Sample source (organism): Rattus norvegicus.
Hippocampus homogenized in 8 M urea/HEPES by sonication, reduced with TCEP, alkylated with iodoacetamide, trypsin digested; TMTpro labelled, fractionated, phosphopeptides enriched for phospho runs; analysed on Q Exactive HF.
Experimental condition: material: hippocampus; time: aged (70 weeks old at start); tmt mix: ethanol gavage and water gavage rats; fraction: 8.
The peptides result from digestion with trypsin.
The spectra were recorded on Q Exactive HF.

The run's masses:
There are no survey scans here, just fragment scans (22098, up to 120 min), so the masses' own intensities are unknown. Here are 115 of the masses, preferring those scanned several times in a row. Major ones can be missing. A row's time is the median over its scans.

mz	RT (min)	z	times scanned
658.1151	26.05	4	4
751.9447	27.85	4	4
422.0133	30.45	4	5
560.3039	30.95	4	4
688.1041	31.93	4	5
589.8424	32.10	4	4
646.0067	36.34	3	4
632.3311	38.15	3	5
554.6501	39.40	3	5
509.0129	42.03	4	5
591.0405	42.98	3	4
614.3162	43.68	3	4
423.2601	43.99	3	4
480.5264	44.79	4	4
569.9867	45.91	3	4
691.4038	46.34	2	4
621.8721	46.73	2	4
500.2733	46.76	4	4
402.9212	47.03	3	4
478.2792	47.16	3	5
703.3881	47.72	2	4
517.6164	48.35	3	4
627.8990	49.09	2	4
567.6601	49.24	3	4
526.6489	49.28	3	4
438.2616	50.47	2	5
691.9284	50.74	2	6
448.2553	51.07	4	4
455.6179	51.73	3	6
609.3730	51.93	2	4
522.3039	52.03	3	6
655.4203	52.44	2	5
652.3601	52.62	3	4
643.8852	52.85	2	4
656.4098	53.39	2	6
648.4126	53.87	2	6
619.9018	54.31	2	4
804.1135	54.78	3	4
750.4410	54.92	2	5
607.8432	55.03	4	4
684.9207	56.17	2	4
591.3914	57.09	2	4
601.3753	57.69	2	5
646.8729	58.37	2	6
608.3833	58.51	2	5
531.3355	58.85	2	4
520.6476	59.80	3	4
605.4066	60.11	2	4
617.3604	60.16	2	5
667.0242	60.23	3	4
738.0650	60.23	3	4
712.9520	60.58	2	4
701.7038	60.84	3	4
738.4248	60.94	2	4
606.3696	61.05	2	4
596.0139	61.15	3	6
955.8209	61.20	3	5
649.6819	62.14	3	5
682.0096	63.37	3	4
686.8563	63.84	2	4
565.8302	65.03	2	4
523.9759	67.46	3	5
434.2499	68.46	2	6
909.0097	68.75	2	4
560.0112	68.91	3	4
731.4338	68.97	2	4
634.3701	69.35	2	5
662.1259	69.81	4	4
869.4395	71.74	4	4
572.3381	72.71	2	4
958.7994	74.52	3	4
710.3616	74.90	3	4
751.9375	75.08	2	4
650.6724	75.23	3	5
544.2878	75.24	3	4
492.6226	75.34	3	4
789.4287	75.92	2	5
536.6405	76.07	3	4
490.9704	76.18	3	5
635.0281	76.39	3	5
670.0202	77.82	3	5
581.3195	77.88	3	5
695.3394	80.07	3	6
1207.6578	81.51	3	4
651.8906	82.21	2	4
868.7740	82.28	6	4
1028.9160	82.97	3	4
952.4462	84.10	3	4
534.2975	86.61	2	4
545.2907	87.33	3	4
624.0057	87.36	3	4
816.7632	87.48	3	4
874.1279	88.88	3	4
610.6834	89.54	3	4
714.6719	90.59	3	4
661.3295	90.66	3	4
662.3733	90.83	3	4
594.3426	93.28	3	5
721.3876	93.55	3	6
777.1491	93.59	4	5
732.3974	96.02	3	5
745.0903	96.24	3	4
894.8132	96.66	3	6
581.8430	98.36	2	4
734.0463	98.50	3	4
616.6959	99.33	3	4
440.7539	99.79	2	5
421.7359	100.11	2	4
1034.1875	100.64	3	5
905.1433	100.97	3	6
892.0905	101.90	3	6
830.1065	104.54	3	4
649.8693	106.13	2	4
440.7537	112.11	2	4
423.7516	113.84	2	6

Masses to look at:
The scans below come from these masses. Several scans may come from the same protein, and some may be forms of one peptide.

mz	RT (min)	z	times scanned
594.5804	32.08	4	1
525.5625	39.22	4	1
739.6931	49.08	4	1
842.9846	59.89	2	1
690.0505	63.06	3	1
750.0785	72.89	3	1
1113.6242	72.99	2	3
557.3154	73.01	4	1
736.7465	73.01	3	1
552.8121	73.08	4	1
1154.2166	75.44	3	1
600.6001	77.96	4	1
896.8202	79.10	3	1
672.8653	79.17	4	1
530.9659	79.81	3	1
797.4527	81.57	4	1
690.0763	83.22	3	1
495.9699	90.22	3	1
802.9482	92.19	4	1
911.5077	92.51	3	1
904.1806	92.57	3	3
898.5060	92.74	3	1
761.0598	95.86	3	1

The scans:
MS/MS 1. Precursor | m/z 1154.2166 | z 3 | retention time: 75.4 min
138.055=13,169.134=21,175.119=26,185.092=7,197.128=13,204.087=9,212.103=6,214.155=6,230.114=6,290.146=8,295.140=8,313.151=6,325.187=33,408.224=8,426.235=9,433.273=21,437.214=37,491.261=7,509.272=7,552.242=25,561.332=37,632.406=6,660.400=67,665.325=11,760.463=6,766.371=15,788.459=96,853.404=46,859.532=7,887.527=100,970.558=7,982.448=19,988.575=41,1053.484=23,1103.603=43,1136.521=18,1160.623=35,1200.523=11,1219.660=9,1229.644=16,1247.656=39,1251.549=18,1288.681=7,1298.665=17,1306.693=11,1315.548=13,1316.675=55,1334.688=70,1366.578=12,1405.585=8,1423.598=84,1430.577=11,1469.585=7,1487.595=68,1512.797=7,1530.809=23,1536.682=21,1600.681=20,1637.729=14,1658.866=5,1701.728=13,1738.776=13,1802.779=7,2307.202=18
Match: [+304.2071]-QQVQVTDGSSPVQTTIGDDM[+15.9949]AESTLDFDR (near certain)
From: Protein piccolo (Pclo, Q9JKS6)
Annotated peaks:
  169.134 internal-PV-CO
  175.119 y1
  185.092 internal-SP
  197.128 internal-PV
  212.103 internal-QT-H2O
  230.114 internal-QT
  290.146 y2
  325.187 internal-PVQ
  426.235 internal-PVQT
  433.273 b1
  437.214 y3
  552.242 y4
  561.332 b2
  632.406 a3
  660.400 b3
  665.325 y5
  760.463 a4
  766.371 y6
  788.459 b4
  853.404 y7
  859.532 a5
  887.527 b5
  970.558 b6-H2O
  982.448 y8
  988.575 b6
  1053.484 y9
  1103.603 b7
  1136.521 y10-CH4SO
  1160.623 b8
  1200.523 y10
  1219.660 a9
  1229.644 b9-H2O
  1247.656 b9
  1251.549 y11-CH4SO
  1306.693 a10
  1315.548 y11
  1316.675 b10-H2O
  1334.688 b10
  1366.578 y12-CH4SO
  1423.598 y13-CH4SO
  1430.577 y12
  1469.585 y13-H2O
  1487.595 y13
  1512.797 b12-H2O
  1530.809 b12
  1536.682 y14-CH4SO
  1600.681 y14
  1637.729 y15-CH4SO
  1658.866 b13
  1701.728 y15
  1738.776 y16-CH4SO
  1802.779 y16

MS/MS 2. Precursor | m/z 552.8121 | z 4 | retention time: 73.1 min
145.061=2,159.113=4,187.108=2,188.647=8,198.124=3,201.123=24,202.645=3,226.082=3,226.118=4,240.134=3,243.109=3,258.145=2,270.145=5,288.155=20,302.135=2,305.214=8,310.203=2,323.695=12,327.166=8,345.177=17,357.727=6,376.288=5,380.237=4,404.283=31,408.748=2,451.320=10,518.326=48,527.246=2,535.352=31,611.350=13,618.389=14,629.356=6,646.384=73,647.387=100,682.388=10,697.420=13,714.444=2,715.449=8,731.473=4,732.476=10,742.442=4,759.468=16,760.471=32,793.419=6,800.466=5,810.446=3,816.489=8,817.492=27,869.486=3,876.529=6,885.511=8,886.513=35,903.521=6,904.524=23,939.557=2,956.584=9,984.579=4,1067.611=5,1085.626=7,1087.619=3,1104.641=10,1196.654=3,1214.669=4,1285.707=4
Match: [+304.2071]-VNQIGSVT[-18.0106]EAIQAC[+57.0215]K[+304.2071] (likely); [+304.2071]-VNQIGSVTE[-18.0106]AIQAC[+57.0215]K[+304.2071] (long shot)
From: Gamma-enolase (Eno2, P07323)
Annotated peaks, taking the likeliest candidate:
  145.061 internal-GS
  159.113 internal-SV-CO
  187.108 internal-SV
  240.134 internal-IGS-H2O
  243.109 internal-NQ
  258.145 internal-IGS
  270.145 internal-SVT[-18.0106]
  305.214 tag ion
  327.166 internal-GSVT[-18.0106]
  376.288 a1
  404.283 b1
  451.320 y1
  518.326 b2
  611.350 y2
  618.389 a3
  629.356 b3-NH3
  646.384 b3
  682.388 y3
  731.473 a4
  742.442 b4-NH3
  759.468 b4
  793.419 y4-NH3
  810.446 y4
  816.489 b5
  885.511 b6-H2O
  903.521 b6
  984.579 b7-H2O
  1067.611 b8-H2O
  1085.626 b8
  1196.654 b9-H2O
  1214.669 b9
  1285.707 b10

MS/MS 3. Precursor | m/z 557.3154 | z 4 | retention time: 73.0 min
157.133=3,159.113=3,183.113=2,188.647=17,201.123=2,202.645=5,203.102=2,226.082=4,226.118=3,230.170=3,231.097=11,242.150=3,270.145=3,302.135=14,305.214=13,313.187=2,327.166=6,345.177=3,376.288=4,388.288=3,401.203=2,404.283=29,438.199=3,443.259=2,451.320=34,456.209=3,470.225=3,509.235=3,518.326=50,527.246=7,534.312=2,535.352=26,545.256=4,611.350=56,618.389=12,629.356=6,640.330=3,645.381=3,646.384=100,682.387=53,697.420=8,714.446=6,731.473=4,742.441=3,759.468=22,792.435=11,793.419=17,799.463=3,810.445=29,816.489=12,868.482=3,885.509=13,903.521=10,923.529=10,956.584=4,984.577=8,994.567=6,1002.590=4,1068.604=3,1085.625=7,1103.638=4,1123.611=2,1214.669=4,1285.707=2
Match: [+304.2071]-VNQIGSVTEAIQAC[+57.0215]K[+304.2071] (near certain)
From: Gamma-enolase (Eno2, P07323)
Annotated peaks:
  183.113 internal-VT-H2O
  201.123 internal-VT
  203.102 internal-TE-CO
  231.097 internal-TE
  242.150 internal-QI
  302.135 internal-TEA
  305.214 tag ion
  313.187 internal-AIQ
  345.177 internal-GSVT
  376.288 a1
  401.203 internal-VTEA
  404.283 b1
  451.320 y1
  518.326 b2
  611.350 y2
  618.389 a3
  629.356 b3-NH3
  646.384 b3
  682.387 y3
  731.473 a4
  742.441 b4-NH3
  759.468 b4
  792.435 y4-H2O
  793.419 y4-NH3
  799.463 b5-NH3
  810.445 y4
  816.489 b5
  885.509 b6-H2O
  903.521 b6
  923.529 y5
  984.577 b7-H2O
  994.567 y6
  1002.590 b7
  1085.625 b8-H2O
  1103.638 b8
  1123.611 y7
  1214.669 b9-H2O
  1285.707 b10-H2O

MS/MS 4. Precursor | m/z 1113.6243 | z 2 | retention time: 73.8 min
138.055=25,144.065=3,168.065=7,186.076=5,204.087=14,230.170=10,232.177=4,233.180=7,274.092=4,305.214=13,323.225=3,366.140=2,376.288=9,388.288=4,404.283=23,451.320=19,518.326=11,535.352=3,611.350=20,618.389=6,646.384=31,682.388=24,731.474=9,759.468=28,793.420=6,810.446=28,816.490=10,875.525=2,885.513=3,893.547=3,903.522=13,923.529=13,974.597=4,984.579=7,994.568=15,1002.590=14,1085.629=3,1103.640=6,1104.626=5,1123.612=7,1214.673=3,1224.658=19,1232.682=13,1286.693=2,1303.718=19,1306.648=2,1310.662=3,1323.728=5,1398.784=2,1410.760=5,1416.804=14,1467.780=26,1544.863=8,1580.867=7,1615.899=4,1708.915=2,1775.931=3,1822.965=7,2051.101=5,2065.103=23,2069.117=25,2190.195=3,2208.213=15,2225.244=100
The same neutral mass as scan 3, in a different charge state. Recurring here: that scan's b8, y1, y2, y3, y4, y5, y6 and y7.
Match: [+304.2071]-VNQIGSVTEAIQAC[+57.0215]K[+304.2071] (near certain)
From: Gamma-enolase (Eno2, P07323)
Annotated peaks:
  305.214 tag ion
  376.288 a1
  404.283 b1
  451.320 y1
  518.326 b2
  611.350 y2
  618.389 a3
  646.384 b3
  682.388 y3
  731.474 a4
  759.468 b4
  793.420 y4-NH3
  810.446 y4
  816.490 b5
  875.525 a6
  885.513 b6-H2O
  903.522 b6
  923.529 y5
  974.597 a7
  984.579 b7-H2O
  994.568 y6
  1002.590 b7
  1085.629 b8-H2O
  1103.640 b8
  1104.626 prec-H2O 2+
  1123.612 y7
  1214.673 b9-H2O
  1224.658 y8
  1232.682 b9
  1286.693 b10-NH3
  1303.718 b10
  1323.728 y9
  1398.784 b11-H2O
  1410.760 y10
  1416.804 b11
  1467.780 y11
  1544.863 b12
  1580.867 y12
  1615.899 b13
  1708.915 y13
  1775.931 b14
  1822.965 y14

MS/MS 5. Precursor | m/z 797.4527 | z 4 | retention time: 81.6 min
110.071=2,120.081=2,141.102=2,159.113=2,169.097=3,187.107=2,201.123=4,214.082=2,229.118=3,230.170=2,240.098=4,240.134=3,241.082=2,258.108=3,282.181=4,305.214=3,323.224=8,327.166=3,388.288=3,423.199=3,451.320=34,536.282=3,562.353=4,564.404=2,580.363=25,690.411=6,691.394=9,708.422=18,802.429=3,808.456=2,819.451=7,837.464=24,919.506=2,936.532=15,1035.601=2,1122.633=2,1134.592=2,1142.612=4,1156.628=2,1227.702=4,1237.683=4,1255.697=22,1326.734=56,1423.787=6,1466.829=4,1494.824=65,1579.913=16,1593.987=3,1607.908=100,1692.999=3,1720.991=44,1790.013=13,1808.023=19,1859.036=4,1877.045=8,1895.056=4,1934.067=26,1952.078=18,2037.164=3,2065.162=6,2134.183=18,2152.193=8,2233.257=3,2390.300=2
Match: [+304.2071]-AVDHINSTIAPALISSGLSVVEQEK[+304.2071] (near certain)
From: Gamma-enolase (Eno2, P07323)
Annotated peaks:
  110.071 immonium H
  141.102 internal-AP-CO
  159.113 internal-SV-CO
  169.097 internal-AP
  187.107 internal-SV
  201.123 internal-IS
  229.118 internal-VE
  240.098 internal-EQ-H2O
  240.134 internal-APA
  258.108 internal-EQ
  282.181 internal-IAP
  305.214 tag ion
  451.320 y1
  562.353 a3
  580.363 y2
  690.411 y3-H2O
  691.394 y3-NH3
  708.422 y3
  819.451 y4-H2O
  837.464 y4
  919.506 y5-NH3
  936.532 y5
  1035.601 y6
  1122.633 y7
  1142.612 b8
  1227.702 a9
  1237.683 b9-H2O
  1255.697 b9
  1326.734 b10
  1423.787 b11
  1466.829 a12
  1494.824 b12
  1579.913 a13
  1607.908 b13
  1692.999 a14
  1720.991 b14
  1790.013 b15-H2O
  1808.023 b15
  1877.045 b16-H2O
  1895.056 b16
  1934.067 b17-H2O
  1952.078 b17
  2037.164 a18
  2065.162 b18
  2134.183 b19-H2O
  2152.193 b19
  2233.257 y19

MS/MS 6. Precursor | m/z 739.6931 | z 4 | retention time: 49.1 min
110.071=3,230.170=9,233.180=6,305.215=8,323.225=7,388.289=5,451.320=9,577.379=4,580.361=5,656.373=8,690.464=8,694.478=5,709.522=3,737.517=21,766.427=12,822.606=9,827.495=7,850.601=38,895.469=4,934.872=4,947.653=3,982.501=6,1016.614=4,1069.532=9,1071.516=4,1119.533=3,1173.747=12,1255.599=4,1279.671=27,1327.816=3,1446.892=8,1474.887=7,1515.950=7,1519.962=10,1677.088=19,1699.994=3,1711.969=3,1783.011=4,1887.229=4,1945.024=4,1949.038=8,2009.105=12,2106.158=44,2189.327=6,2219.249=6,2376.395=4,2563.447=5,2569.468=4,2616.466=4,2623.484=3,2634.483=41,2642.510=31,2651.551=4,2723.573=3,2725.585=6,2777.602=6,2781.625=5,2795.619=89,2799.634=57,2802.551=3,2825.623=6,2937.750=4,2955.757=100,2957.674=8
Match: [+304.2071]-K[+304.2071]LPPEAK[+304.2071]PLSSEGEEK[+304.2071] (near certain)
From: Protein piccolo (Pclo, Q9JKS6)
Annotated peaks:
  305.215 tag ion
  451.320 y1
  580.361 y2
  709.522 a1
  737.517 b1
  766.427 y4
  822.606 a2
  827.495 internal-PPEAK[+304.2071]
  850.601 b2
  895.469 y5
  947.653 b3
  982.501 y6
  1069.532 y7
  1173.747 b5
  1279.671 y9
  1677.088 b7
  1711.969 y10
  1783.011 y11
  1887.229 b9
  2009.105 y13
  2106.158 y14
  2219.249 y15
  2376.395 b14
  2955.757 prec

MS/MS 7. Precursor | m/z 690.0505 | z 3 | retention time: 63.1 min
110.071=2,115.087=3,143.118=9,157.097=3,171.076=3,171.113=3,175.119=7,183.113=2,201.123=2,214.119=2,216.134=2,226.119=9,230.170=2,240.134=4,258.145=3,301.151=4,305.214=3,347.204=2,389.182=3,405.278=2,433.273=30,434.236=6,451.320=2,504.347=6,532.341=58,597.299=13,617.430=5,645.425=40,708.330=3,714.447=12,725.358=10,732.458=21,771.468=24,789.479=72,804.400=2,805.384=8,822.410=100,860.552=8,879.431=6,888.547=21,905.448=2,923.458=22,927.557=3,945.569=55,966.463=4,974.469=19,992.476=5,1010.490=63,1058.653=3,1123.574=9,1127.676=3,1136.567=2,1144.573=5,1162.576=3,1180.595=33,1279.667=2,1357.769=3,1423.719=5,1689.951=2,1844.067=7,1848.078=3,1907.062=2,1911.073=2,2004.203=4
Match: [+304.2071]-QVISGVGISTPQYSTAR (near certain)
From: Protein piccolo (Pclo, Q9JKS6)
Annotated peaks:
  143.118 internal-GI-CO
  157.097 internal-GV
  171.113 internal-GI
  175.119 y1
  183.113 internal-IS-H2O
  201.123 internal-IS
  214.119 internal-GVG
  226.119 internal-PQ
  240.134 internal-ISG-H2O
  258.145 internal-ISG
  301.151 internal-SGVG
  305.214 tag ion
  347.204 y3
  389.182 internal-PQY
  405.278 a1
  433.273 b1
  434.236 y4
  504.347 a2
  532.341 b2
  597.299 y5
  617.430 a3
  645.425 b3
  708.330 y6-NH3
  714.447 b4-H2O
  725.358 y6
  732.458 b4
  771.468 b5-H2O
  789.479 b5
  804.400 y7-H2O
  805.384 y7-NH3
  822.410 y7
  860.552 a6
  888.547 b6
  905.448 y8-H2O
  923.458 y8
  927.557 b7-H2O
  945.569 b7
  992.476 y9-H2O
  1010.490 y9
  1058.653 b8
  1123.574 y10
  1127.676 b9-H2O
  1162.576 y11-H2O
  1180.595 y11
  1279.667 y12
  1423.719 y14

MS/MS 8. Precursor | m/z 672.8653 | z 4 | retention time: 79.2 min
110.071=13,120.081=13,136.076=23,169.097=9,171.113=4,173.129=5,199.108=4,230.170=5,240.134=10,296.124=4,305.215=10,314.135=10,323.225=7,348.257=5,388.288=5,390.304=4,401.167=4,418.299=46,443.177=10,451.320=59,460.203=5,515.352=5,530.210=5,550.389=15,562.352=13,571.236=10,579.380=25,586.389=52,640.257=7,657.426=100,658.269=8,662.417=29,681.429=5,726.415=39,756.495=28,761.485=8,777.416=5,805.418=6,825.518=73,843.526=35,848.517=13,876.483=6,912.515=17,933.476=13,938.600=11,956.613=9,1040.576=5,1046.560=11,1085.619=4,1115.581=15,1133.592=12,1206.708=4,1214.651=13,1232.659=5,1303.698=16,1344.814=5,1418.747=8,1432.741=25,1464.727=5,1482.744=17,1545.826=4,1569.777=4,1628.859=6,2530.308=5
Match: [+304.2071]-LPAAVSLYSPTDEQSVM[+15.9949]QK[+304.2071] (near certain)
From: Protein piccolo (Pclo, Q9JKS6)
Annotated peaks:
  136.076 immonium Y
  169.097 internal-PA
  171.113 internal-AV
  199.108 internal-PT
  240.134 internal-PAA
  296.124 internal-PTD-H2O
  305.215 tag ion
  314.135 internal-PTD
  390.304 a1
  401.167 internal-SPTD
  418.299 b1
  443.177 internal-PTDE
  451.320 y1
  515.352 b2
  562.352 y2-NH3
  571.236 internal-PTDEQ
  579.380 y2
  586.389 b3
  657.426 b4
  658.269 internal-PTDEQS
  662.417 y3-CH4SO
  726.415 y3
  756.495 b5
  761.485 y4-CH4SO
  825.518 b6-H2O
  843.526 b6
  848.517 y5-CH4SO
  912.515 y5
  938.600 b7-H2O
  956.613 b7
  1040.576 y6
  1206.708 b9
  1418.747 y10-CH4SO
  1464.727 y10-H2O
  1482.744 y10
  1569.777 y11

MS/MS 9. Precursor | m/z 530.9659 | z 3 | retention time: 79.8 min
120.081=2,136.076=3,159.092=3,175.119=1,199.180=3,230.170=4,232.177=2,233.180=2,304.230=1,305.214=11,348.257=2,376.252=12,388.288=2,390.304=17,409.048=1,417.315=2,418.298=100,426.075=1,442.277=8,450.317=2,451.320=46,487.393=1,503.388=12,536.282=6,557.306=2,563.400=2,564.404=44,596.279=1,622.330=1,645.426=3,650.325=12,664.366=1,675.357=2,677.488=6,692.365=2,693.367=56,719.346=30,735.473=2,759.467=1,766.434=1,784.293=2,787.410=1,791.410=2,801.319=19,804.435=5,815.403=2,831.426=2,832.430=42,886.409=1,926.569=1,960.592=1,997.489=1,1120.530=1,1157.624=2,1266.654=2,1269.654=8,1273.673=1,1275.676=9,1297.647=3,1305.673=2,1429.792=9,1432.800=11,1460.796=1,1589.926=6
Match: [+304.2071]-AC[+57.0215]NC[+47.9847]LLLK[+304.2071] (very likely)
From: Gamma-enolase (Eno2, P07323) (or a close relative)
Annotated peaks:
  305.214 tag ion
  348.257 a1
  376.252 b1
  426.075 internal-C[+57.0215]NC[+47.9847]
  451.320 y1
  536.282 b2
  564.404 y2
  622.330 a3
  650.325 b3
  677.488 y3
  784.293 b4-NH3
  801.319 b4

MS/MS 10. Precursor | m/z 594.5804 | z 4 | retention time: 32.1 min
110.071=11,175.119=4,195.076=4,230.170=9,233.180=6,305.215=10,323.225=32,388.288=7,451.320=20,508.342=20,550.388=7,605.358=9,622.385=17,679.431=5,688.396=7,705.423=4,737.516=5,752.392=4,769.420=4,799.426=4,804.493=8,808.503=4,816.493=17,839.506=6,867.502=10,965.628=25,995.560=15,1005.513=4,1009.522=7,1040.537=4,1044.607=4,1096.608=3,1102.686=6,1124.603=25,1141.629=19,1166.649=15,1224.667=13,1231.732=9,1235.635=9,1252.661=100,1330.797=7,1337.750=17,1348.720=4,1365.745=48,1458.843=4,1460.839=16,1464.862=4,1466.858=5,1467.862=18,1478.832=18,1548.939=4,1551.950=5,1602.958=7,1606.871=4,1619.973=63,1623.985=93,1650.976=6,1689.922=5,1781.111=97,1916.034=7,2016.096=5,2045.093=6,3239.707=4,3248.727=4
Match: [+304.2071]-PLSQHQEQILQM[+15.9949]NGK[+304.2071] (near certain)
From: Protein piccolo (Pclo, Q9JKS6)
Annotated peaks:
  110.071 immonium H
  305.215 tag ion
  451.320 y1
  508.342 y2
  605.358 y3-NH3
  622.385 y3
  705.423 y4-CH4SO
  752.392 y4-NH3
  769.420 y4
  839.506 a5
  867.502 b5
  995.560 b6
  1096.608 a7
  1124.603 b7
  1224.667 a8
  1235.635 b8-NH3
  1252.661 b8
  1337.750 a9
  1348.720 b9-NH3
  1365.745 b9
  1478.832 b10
  1689.922 b12-CH4SO

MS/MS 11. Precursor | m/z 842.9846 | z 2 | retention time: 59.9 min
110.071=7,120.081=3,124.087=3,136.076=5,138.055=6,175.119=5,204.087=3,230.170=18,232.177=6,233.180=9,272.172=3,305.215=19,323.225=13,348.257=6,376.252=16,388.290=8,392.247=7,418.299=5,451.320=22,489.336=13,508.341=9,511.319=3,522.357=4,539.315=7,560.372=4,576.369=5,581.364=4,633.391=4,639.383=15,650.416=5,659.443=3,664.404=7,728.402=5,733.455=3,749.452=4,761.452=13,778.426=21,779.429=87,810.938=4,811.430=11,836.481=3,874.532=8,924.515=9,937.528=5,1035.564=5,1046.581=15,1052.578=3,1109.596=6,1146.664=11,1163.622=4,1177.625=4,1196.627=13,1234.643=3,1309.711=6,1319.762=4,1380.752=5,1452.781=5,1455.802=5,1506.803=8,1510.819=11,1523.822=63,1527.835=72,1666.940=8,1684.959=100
Match: [+304.2071]-AISGQLGDMGK[+304.2071] (near certain)
From: Protein piccolo (Pclo, Q9JKS6)
Annotated peaks:
  305.215 tag ion
  348.257 a1
  376.252 b1
  451.320 y1
  489.336 b2
  508.341 y2
  576.369 b3
  633.391 b4
  639.383 y3
  733.455 a5
  761.452 b5
  811.430 y5
  874.532 b6
  924.515 y6
  1046.581 b8
  1052.578 y7
  1109.596 y8
  1177.625 b9
  1196.627 y9
  1234.643 b10
  1309.711 y10
  1684.959 prec

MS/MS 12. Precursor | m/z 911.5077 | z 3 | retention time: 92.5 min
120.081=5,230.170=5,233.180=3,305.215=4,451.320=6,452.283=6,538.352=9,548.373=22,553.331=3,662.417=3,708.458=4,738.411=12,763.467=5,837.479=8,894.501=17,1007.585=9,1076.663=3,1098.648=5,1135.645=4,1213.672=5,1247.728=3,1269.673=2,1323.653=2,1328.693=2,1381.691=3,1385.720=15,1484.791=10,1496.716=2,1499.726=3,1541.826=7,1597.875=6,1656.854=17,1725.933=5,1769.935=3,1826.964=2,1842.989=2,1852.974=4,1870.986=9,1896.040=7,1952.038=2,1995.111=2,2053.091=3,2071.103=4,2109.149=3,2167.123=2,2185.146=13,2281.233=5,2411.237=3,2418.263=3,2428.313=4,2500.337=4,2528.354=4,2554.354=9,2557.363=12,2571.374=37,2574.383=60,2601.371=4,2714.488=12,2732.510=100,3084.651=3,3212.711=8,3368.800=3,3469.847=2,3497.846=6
Match: [+304.2071]-FTANVGIQIVGDDLTVTNPK[+304.2071], carrying a sodium ion in place of a proton (+21.982 Da) at an undetermined site (very likely)
From: Gamma-enolase (Eno2, P07323)
Annotated peaks:
  120.081 immonium F
  305.215 tag ion
  451.320 y1
  452.283 b1
  548.373 y2
  553.331 b2
  662.417 y3
  738.411 b4
  763.467 y4
  837.479 b5
  894.501 b6
  1007.585 b7
  1076.663 y7
  1135.645 b8
  1328.693 y9
  1385.720 y10
  1484.791 y11
  1541.826 b12
  1597.875 y12
  1656.854 b13
  1725.933 y13
  1769.935 b14
  1842.989 a15
  1852.974 b15-H2O
  1870.986 b15
  1896.040 y15
  1952.038 b16-H2O
  1995.111 y16
  2053.091 b17-H2O
  2071.103 b17
  2109.149 y17
  2167.123 b18-H2O
  2185.146 b18
  2281.233 y19
  2732.510 prec

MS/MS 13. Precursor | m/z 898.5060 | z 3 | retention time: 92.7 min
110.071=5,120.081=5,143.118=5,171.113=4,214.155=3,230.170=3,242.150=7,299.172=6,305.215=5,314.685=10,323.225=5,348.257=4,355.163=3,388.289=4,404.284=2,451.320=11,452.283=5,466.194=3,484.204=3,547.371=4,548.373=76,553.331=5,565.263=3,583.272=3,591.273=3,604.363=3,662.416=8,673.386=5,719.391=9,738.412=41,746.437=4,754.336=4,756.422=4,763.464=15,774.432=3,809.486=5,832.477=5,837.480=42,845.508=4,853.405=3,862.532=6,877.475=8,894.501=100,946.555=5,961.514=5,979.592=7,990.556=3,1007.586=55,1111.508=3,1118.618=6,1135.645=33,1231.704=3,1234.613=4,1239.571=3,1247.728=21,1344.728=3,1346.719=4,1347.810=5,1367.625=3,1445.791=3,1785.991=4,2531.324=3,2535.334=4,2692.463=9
Match: unidentified

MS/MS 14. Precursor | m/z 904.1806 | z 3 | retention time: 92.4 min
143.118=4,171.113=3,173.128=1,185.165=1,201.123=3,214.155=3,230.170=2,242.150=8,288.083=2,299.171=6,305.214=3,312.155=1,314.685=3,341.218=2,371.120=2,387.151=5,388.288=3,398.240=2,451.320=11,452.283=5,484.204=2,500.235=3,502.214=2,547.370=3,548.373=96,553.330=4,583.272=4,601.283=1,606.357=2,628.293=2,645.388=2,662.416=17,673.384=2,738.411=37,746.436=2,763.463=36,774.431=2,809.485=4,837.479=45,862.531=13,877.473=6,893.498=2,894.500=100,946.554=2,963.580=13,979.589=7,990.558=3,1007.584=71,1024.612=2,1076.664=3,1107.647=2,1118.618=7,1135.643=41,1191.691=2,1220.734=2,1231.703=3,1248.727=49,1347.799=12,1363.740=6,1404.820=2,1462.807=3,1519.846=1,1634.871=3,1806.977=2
Compared with scan 12, this peptide measures about 21.98 Da lighter. Shared peaks include scan 12's b6, b7, b8, y1, y2, y3, y4 and y7. Moved by the same mass: scan 12's b12 to 1519.846, b13 to 1634.871, y10 to 1363.740, y11 to 1462.807.
Match: [+304.2071]-FTANVGIQIVGDDLTVTNPK[+304.2071] (near certain)
From: Gamma-enolase (Eno2, P07323)
Annotated peaks:
  143.118 internal-GI-CO
  171.113 internal-GI
  173.128 internal-TV-CO
  201.123 internal-TV
  214.155 internal-IQ-CO
  242.150 internal-IQ
  288.083 internal-GDD
  299.171 internal-GIQ
  305.214 tag ion
  341.218 internal-QIV
  387.151 internal-VGDD
  398.240 internal-VGIQ
  451.320 y1
  452.283 b1
  548.373 y2
  553.330 b2
  606.357 b3-H2O
  645.388 y3-NH3
  662.416 y3
  738.411 b4
  746.436 y4-NH3
  763.463 y4
  809.485 a5
  837.479 b5
  862.531 y5
  877.473 b6-NH3
  894.500 b6
  946.554 y6-NH3
  963.580 y6
  979.589 a7
  990.558 b7-NH3
  1007.584 b7
  1076.664 y7
  1107.647 a8
  1118.618 b8-NH3
  1135.643 b8
  1191.691 y8
  1220.734 a9
  1231.703 b9-NH3
  1248.727 b9
  1347.799 b10
  1363.740 y10
  1404.820 b11
  1462.807 y11
  1519.846 b12
  1634.871 b13

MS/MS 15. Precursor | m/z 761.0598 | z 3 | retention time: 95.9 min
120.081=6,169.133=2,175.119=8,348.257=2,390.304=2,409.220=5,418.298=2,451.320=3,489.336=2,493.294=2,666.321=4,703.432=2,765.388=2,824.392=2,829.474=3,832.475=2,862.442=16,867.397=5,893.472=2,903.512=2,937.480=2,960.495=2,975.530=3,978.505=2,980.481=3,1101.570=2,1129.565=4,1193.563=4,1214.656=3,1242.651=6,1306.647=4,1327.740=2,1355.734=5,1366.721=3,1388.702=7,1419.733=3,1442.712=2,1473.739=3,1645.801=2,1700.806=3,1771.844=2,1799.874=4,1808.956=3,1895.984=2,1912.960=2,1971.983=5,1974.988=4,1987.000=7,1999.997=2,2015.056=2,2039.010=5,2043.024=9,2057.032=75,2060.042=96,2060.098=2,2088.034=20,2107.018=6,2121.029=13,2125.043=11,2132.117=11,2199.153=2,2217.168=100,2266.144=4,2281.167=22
Match: [+304.2071]-LAM[+15.9949]QEFMILPVGAESFR + a sodium ion in place of a proton (+21.982 Da) (site open) (toss-up)
From: Gamma-enolase (Eno2, P07323), if the peptide is right
Annotated peaks:
  120.081 immonium F
  175.119 y1
  390.304 a1
  409.220 y3
  418.298 b1
  489.336 b2
  666.321 y6
  765.388 y7
  862.442 y8
  975.530 y9
  1129.565 b7-CH4SO
  1193.563 b7
  1242.651 b8-CH4SO
  1306.647 b8
  1355.734 b9-CH4SO
  1366.721 y12
  1419.733 b9
  1645.801 y14
  1799.874 y16-CH4SO
  1808.956 b14-CH4SO
  1895.984 b15-CH4SO
  2281.167 prec

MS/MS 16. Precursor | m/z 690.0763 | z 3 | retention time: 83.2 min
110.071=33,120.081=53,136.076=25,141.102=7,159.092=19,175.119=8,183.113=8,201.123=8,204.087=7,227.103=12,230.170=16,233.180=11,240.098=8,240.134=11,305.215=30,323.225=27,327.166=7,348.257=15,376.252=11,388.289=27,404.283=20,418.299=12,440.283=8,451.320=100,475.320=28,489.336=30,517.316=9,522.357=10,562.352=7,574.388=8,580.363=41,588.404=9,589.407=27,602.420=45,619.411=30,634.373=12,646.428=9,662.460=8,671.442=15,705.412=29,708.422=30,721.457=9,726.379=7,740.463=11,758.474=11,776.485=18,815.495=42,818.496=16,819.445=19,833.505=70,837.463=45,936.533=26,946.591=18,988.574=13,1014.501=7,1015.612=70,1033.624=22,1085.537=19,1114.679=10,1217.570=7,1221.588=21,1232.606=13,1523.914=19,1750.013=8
Relative to scan 5, the neutral mass is about 1118.57 Da lighter. Recurring here: that scan's y1, y2, y3, y4 and y5. Moved by the same mass: scan 5's b12 to 376.252 (b1 here), b13 to 489.336 (b2 here), b14 to 602.420 (b3 here), b16 to 776.485 (b5 here), b17 to 833.505 (b6 here).
Match: [+304.2071]-ALISSGLSVVEQEK[+304.2071] (near certain)
From: Gamma-enolase (Eno2, P07323)
Annotated peaks:
  183.113 internal-IS-H2O
  201.123 internal-IS
  305.215 tag ion
  348.257 a1
  376.252 b1
  451.320 y1
  489.336 b2
  562.352 y2-H2O
  580.363 y2
  602.420 b3
  671.442 b4-H2O
  708.422 y3
  758.474 b5-H2O
  776.485 b5
  815.495 b6-H2O
  833.505 b6
  837.463 y4
  936.533 y5
  946.591 b7
  1015.612 b8-H2O
  1033.624 b8
  1114.679 b9-H2O

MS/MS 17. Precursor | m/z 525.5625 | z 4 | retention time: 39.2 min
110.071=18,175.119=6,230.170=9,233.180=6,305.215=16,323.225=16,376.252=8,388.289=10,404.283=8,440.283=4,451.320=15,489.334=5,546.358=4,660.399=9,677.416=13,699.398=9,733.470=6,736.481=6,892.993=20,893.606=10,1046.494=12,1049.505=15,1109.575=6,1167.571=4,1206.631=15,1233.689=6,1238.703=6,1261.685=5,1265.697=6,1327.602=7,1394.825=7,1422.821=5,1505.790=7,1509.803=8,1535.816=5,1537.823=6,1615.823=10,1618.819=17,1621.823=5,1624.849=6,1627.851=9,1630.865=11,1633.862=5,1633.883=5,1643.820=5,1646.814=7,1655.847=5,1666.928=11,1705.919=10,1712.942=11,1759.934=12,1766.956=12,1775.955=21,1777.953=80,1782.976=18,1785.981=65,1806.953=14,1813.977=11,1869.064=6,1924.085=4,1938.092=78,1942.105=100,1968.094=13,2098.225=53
Match: [+304.2071]-VGK[+304.2071]PPPSEPEK[+304.2071] and a sodium ion in place of a proton (+21.982 Da), position not fixed by the fragments (toss-up)
From: Protein piccolo (Pclo, Q9JKS6), if the peptide is right
Annotated peaks:
  305.215 tag ion
  404.283 b1
  451.320 y1
  677.416 y3
  893.606 b3
  1109.575 y7
  1206.631 y8
  1394.825 a8
  1422.821 b8

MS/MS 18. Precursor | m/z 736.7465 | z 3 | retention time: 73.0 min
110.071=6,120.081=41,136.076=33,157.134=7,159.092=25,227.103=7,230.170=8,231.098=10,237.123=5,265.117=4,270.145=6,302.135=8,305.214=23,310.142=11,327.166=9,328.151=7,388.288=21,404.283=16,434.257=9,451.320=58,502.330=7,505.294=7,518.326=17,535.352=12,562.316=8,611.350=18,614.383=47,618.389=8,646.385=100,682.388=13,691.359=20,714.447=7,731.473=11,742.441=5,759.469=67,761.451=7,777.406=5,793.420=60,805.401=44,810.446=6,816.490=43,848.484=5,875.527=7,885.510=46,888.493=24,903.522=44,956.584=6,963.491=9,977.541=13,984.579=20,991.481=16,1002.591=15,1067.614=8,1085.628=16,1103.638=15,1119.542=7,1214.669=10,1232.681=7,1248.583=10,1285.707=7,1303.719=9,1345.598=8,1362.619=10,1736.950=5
Match: no confident match

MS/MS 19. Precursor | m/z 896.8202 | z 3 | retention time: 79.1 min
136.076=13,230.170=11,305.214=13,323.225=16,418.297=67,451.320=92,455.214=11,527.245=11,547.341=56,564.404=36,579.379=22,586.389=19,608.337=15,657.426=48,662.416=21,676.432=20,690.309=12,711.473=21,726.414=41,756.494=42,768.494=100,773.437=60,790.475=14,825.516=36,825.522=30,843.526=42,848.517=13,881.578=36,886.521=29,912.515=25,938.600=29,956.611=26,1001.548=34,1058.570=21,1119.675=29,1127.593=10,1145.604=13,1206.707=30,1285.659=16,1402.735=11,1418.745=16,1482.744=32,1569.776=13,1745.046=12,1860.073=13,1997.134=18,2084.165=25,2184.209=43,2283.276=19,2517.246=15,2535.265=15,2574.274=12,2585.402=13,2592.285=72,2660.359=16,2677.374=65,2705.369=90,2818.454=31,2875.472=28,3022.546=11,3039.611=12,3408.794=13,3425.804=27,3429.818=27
The same neutral mass as scan 8, at another charge and at about the same time. The peaks in common include that scan's b7, b9, y1, y2, y3, y5, y10 and y11.
Match: [+304.2071]-LPAAVSLYSPTDEQSVM[+15.9949]QK[+304.2071] (near certain)
From: Protein piccolo (Pclo, Q9JKS6)
Annotated peaks:
  136.076 immonium Y
  305.214 tag ion
  418.297 b1
  451.320 y1
  579.379 y2
  586.389 b3
  657.426 b4
  662.416 y3-CH4SO
  726.414 y3
  756.494 b5
  825.516 b6-H2O
  843.526 b6
  848.517 y5-CH4SO
  912.515 y5
  938.600 b7-H2O
  956.611 b7
  1119.675 b8
  1206.707 b9
  1418.745 y10-CH4SO
  1482.744 y10
  1569.776 y11

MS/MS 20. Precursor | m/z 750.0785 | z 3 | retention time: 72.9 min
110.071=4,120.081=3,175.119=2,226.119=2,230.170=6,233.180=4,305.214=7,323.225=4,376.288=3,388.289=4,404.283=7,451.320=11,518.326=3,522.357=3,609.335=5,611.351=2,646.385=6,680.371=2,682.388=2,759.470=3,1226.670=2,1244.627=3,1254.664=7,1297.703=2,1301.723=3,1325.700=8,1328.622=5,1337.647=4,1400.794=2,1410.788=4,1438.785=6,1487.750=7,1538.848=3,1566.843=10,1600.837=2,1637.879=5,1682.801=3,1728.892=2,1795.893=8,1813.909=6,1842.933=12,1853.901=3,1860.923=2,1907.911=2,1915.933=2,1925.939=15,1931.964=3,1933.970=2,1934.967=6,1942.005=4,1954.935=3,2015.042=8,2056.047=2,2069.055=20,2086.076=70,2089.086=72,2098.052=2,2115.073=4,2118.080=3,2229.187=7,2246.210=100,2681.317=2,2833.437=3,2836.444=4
Match: [+304.2071]-VNQIGSVTEAIQAC[+57.0215]K[+304.2071] with a sodium ion in place of a proton (+21.982 Da); the site is not settled (toss-up)
From: Gamma-enolase (Eno2, P07323), if the peptide is right
Annotated peaks:
  305.214 tag ion
  376.288 a1
  404.283 b1
  451.320 y1
  518.326 b2
  611.351 y2
  646.385 b3
  682.388 y3
  759.470 b4
  1226.670 a9
  1254.664 b9
  1297.703 a10
  1325.700 b10
  1410.788 a11
  1438.785 b11
  1538.848 a12
  1566.843 b12
  1637.879 b13

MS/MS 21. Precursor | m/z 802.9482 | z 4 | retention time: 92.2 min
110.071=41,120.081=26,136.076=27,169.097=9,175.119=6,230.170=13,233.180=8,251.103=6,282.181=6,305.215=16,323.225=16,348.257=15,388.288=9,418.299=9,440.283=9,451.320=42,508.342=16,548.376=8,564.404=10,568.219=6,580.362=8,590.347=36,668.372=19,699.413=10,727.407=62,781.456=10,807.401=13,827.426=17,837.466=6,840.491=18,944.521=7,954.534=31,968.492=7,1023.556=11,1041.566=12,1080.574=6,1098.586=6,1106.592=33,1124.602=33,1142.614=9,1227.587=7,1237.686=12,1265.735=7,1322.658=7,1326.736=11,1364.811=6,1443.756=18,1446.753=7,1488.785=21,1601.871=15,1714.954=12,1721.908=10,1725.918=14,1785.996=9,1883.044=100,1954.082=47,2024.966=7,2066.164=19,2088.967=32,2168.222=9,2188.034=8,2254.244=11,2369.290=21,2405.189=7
Compared with scan 5, the neutral mass is about 21.98 Da heavier. Recurring here: that scan's b8, b10, y1 and y2.
Match: [+304.2071]-AVDHINSTIAPALISSGLSVVEQEK[+304.2071] + a sodium ion in place of a proton (+21.982 Da) (site open) (very likely)
From: Gamma-enolase (Eno2, P07323)
Annotated peaks:
  110.071 immonium H
  169.097 internal-AP
  251.103 internal-VE[+21.9819]
  282.181 internal-IAP
  305.215 tag ion
  348.257 a1
  451.320 y1
  580.362 y2
  590.347 b3
  699.413 a4
  727.407 b4
  840.491 b5
  954.534 b6
  1023.556 b7-H2O
  1041.566 b7
  1124.602 b8-H2O
  1142.614 b8
  1237.686 b9-H2O
  1326.736 b10
  1488.785 y11
  1601.871 y12
  1714.954 y13
  1785.996 y14
  1883.044 y15
  1954.082 y16
  2168.222 y18
  2369.290 y20

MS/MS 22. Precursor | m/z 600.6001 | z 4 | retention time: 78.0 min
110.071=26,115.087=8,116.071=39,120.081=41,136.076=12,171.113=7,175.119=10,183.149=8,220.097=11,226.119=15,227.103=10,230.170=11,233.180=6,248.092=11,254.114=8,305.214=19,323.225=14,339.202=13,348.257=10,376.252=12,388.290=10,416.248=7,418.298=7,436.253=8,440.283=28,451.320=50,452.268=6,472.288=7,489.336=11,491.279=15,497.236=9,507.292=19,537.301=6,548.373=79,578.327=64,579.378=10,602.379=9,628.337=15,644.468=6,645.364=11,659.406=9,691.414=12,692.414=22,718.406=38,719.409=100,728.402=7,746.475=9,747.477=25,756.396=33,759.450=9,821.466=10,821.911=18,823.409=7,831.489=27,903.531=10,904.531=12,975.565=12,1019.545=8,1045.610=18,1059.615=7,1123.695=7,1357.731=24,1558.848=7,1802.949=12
Match: [+304.2071]-ALGGDLAAAIPSSPQPTPK[+304.2071] (very likely)
From: Protein piccolo (Pclo, Q9JKS6)
Annotated peaks:
  305.214 tag ion
  348.257 a1
  376.252 b1
  451.320 y1
  489.336 b2
  497.236 internal-PSSPQ
  548.373 y2
  718.406 b5
  746.475 y4
  831.489 b6

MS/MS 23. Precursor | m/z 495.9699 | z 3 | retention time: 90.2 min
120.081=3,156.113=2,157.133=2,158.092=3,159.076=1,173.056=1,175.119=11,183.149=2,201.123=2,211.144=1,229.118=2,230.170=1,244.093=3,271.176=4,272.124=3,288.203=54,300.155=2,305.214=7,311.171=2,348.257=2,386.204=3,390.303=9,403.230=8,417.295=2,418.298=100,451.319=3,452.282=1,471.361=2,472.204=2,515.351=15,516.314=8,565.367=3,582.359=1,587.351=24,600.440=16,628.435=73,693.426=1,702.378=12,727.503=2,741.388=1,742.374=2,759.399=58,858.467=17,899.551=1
Match: [+304.2071]-LPLVGDAIDLR (near certain)
From: a variant or close relative of Protein piccolo (Pclo, Q9JKS6)
Annotated peaks:
  158.092 y1-NH3
  173.056 internal-GD
  175.119 y1
  183.149 internal-PL-CO
  201.123 internal-ID-CO
  211.144 internal-PL
  229.118 internal-ID
  244.093 internal-GDA
  271.176 y2-NH3
  272.124 internal-VGD
  288.203 y2
  300.155 internal-DAI
  305.214 tag ion
  386.204 y3-NH3
  390.303 a1
  403.230 y3
  418.298 b1
  515.351 b2
  516.314 y4
  587.351 y5
  600.440 a3
  628.435 b3
  702.378 y6
  727.503 b4
  741.388 y7-H2O
  742.374 y7-NH3
  759.399 y7
  858.467 y8
  899.551 b6

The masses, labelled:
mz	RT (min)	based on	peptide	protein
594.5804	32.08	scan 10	[+304.2071]-PLSQHQEQILQM[+15.9949]NGK[+304.2071]	Pclo
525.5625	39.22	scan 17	[+304.2071]-VGK[+304.2071]PPPSEPEK[+304.2071] with a sodium ion in place of a proton (+21.982 Da) (unlocalised) (only a guess)	Pclo, if the peptide is right
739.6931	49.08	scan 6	[+304.2071]-K[+304.2071]LPPEAK[+304.2071]PLSSEGEEK[+304.2071]	Pclo
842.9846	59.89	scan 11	[+304.2071]-AISGQLGDMGK[+304.2071]	Pclo
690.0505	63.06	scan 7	[+304.2071]-QVISGVGISTPQYSTAR	Pclo
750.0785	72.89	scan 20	[+304.2071]-VNQIGSVTEAIQAC[+57.0215]K[+304.2071] and a sodium ion in place of a proton (+21.982 Da), position not fixed by the fragments (only a guess)	Eno2, if the peptide is right
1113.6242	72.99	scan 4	[+304.2071]-VNQIGSVTEAIQAC[+57.0215]K[+304.2071]	Eno2
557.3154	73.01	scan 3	[+304.2071]-VNQIGSVTEAIQAC[+57.0215]K[+304.2071]	Eno2
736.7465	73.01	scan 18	unlabelled	-
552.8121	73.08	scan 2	[+304.2071]-VNQIGSVT[-18.0106]EAIQAC[+57.0215]K[+304.2071] (site uncertain)	Eno2
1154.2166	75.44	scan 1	[+304.2071]-QQVQVTDGSSPVQTTIGDDM[+15.9949]AESTLDFDR	Pclo
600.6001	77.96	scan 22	[+304.2071]-ALGGDLAAAIPSSPQPTPK[+304.2071]	Pclo
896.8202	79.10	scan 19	[+304.2071]-LPAAVSLYSPTDEQSVM[+15.9949]QK[+304.2071]	Pclo
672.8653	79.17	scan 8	[+304.2071]-LPAAVSLYSPTDEQSVM[+15.9949]QK[+304.2071]	Pclo
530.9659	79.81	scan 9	[+304.2071]-AC[+57.0215]NC[+47.9847]LLLK[+304.2071]	Eno2 (or a close relative)
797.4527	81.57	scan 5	[+304.2071]-AVDHINSTIAPALISSGLSVVEQEK[+304.2071]	Eno2
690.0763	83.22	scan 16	[+304.2071]-ALISSGLSVVEQEK[+304.2071]	Eno2
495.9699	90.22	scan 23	[+304.2071]-LPLVGDAIDLR	a variant or close relative of Pclo
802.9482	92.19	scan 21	[+304.2071]-AVDHINSTIAPALISSGLSVVEQEK[+304.2071] and a sodium ion in place of a proton (+21.982 Da), position not fixed by the fragments	Eno2
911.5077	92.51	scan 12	[+304.2071]-FTANVGIQIVGDDLTVTNPK[+304.2071] with a sodium ion in place of a proton (+21.982 Da) (unlocalised)	Eno2
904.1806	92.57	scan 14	[+304.2071]-FTANVGIQIVGDDLTVTNPK[+304.2071]	Eno2
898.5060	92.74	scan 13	unlabelled	-
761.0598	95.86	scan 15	[+304.2071]-LAM[+15.9949]QEFMILPVGAESFR + a sodium ion in place of a proton (+21.982 Da) (site open) (only a guess)	Eno2, if the peptide is right

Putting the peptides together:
- Scans 1, 6, 7, 8, 10, 11, 19, 22 and 23: 8 peptides of Protein piccolo (Pclo, Q9JKS6) or of its close relatives. Scan 17 may belong here too.
- Scans 2, 3, 4, 5, 9, 12, 14, 16 and 21: 5 peptides of Gamma-enolase (Eno2, P07323). These scans cover residues 65-89, 307-326 and 336-358 of its 434 residues. 1 of the peptides could also come from a close relative. Scans 15 and 20 may belong here too.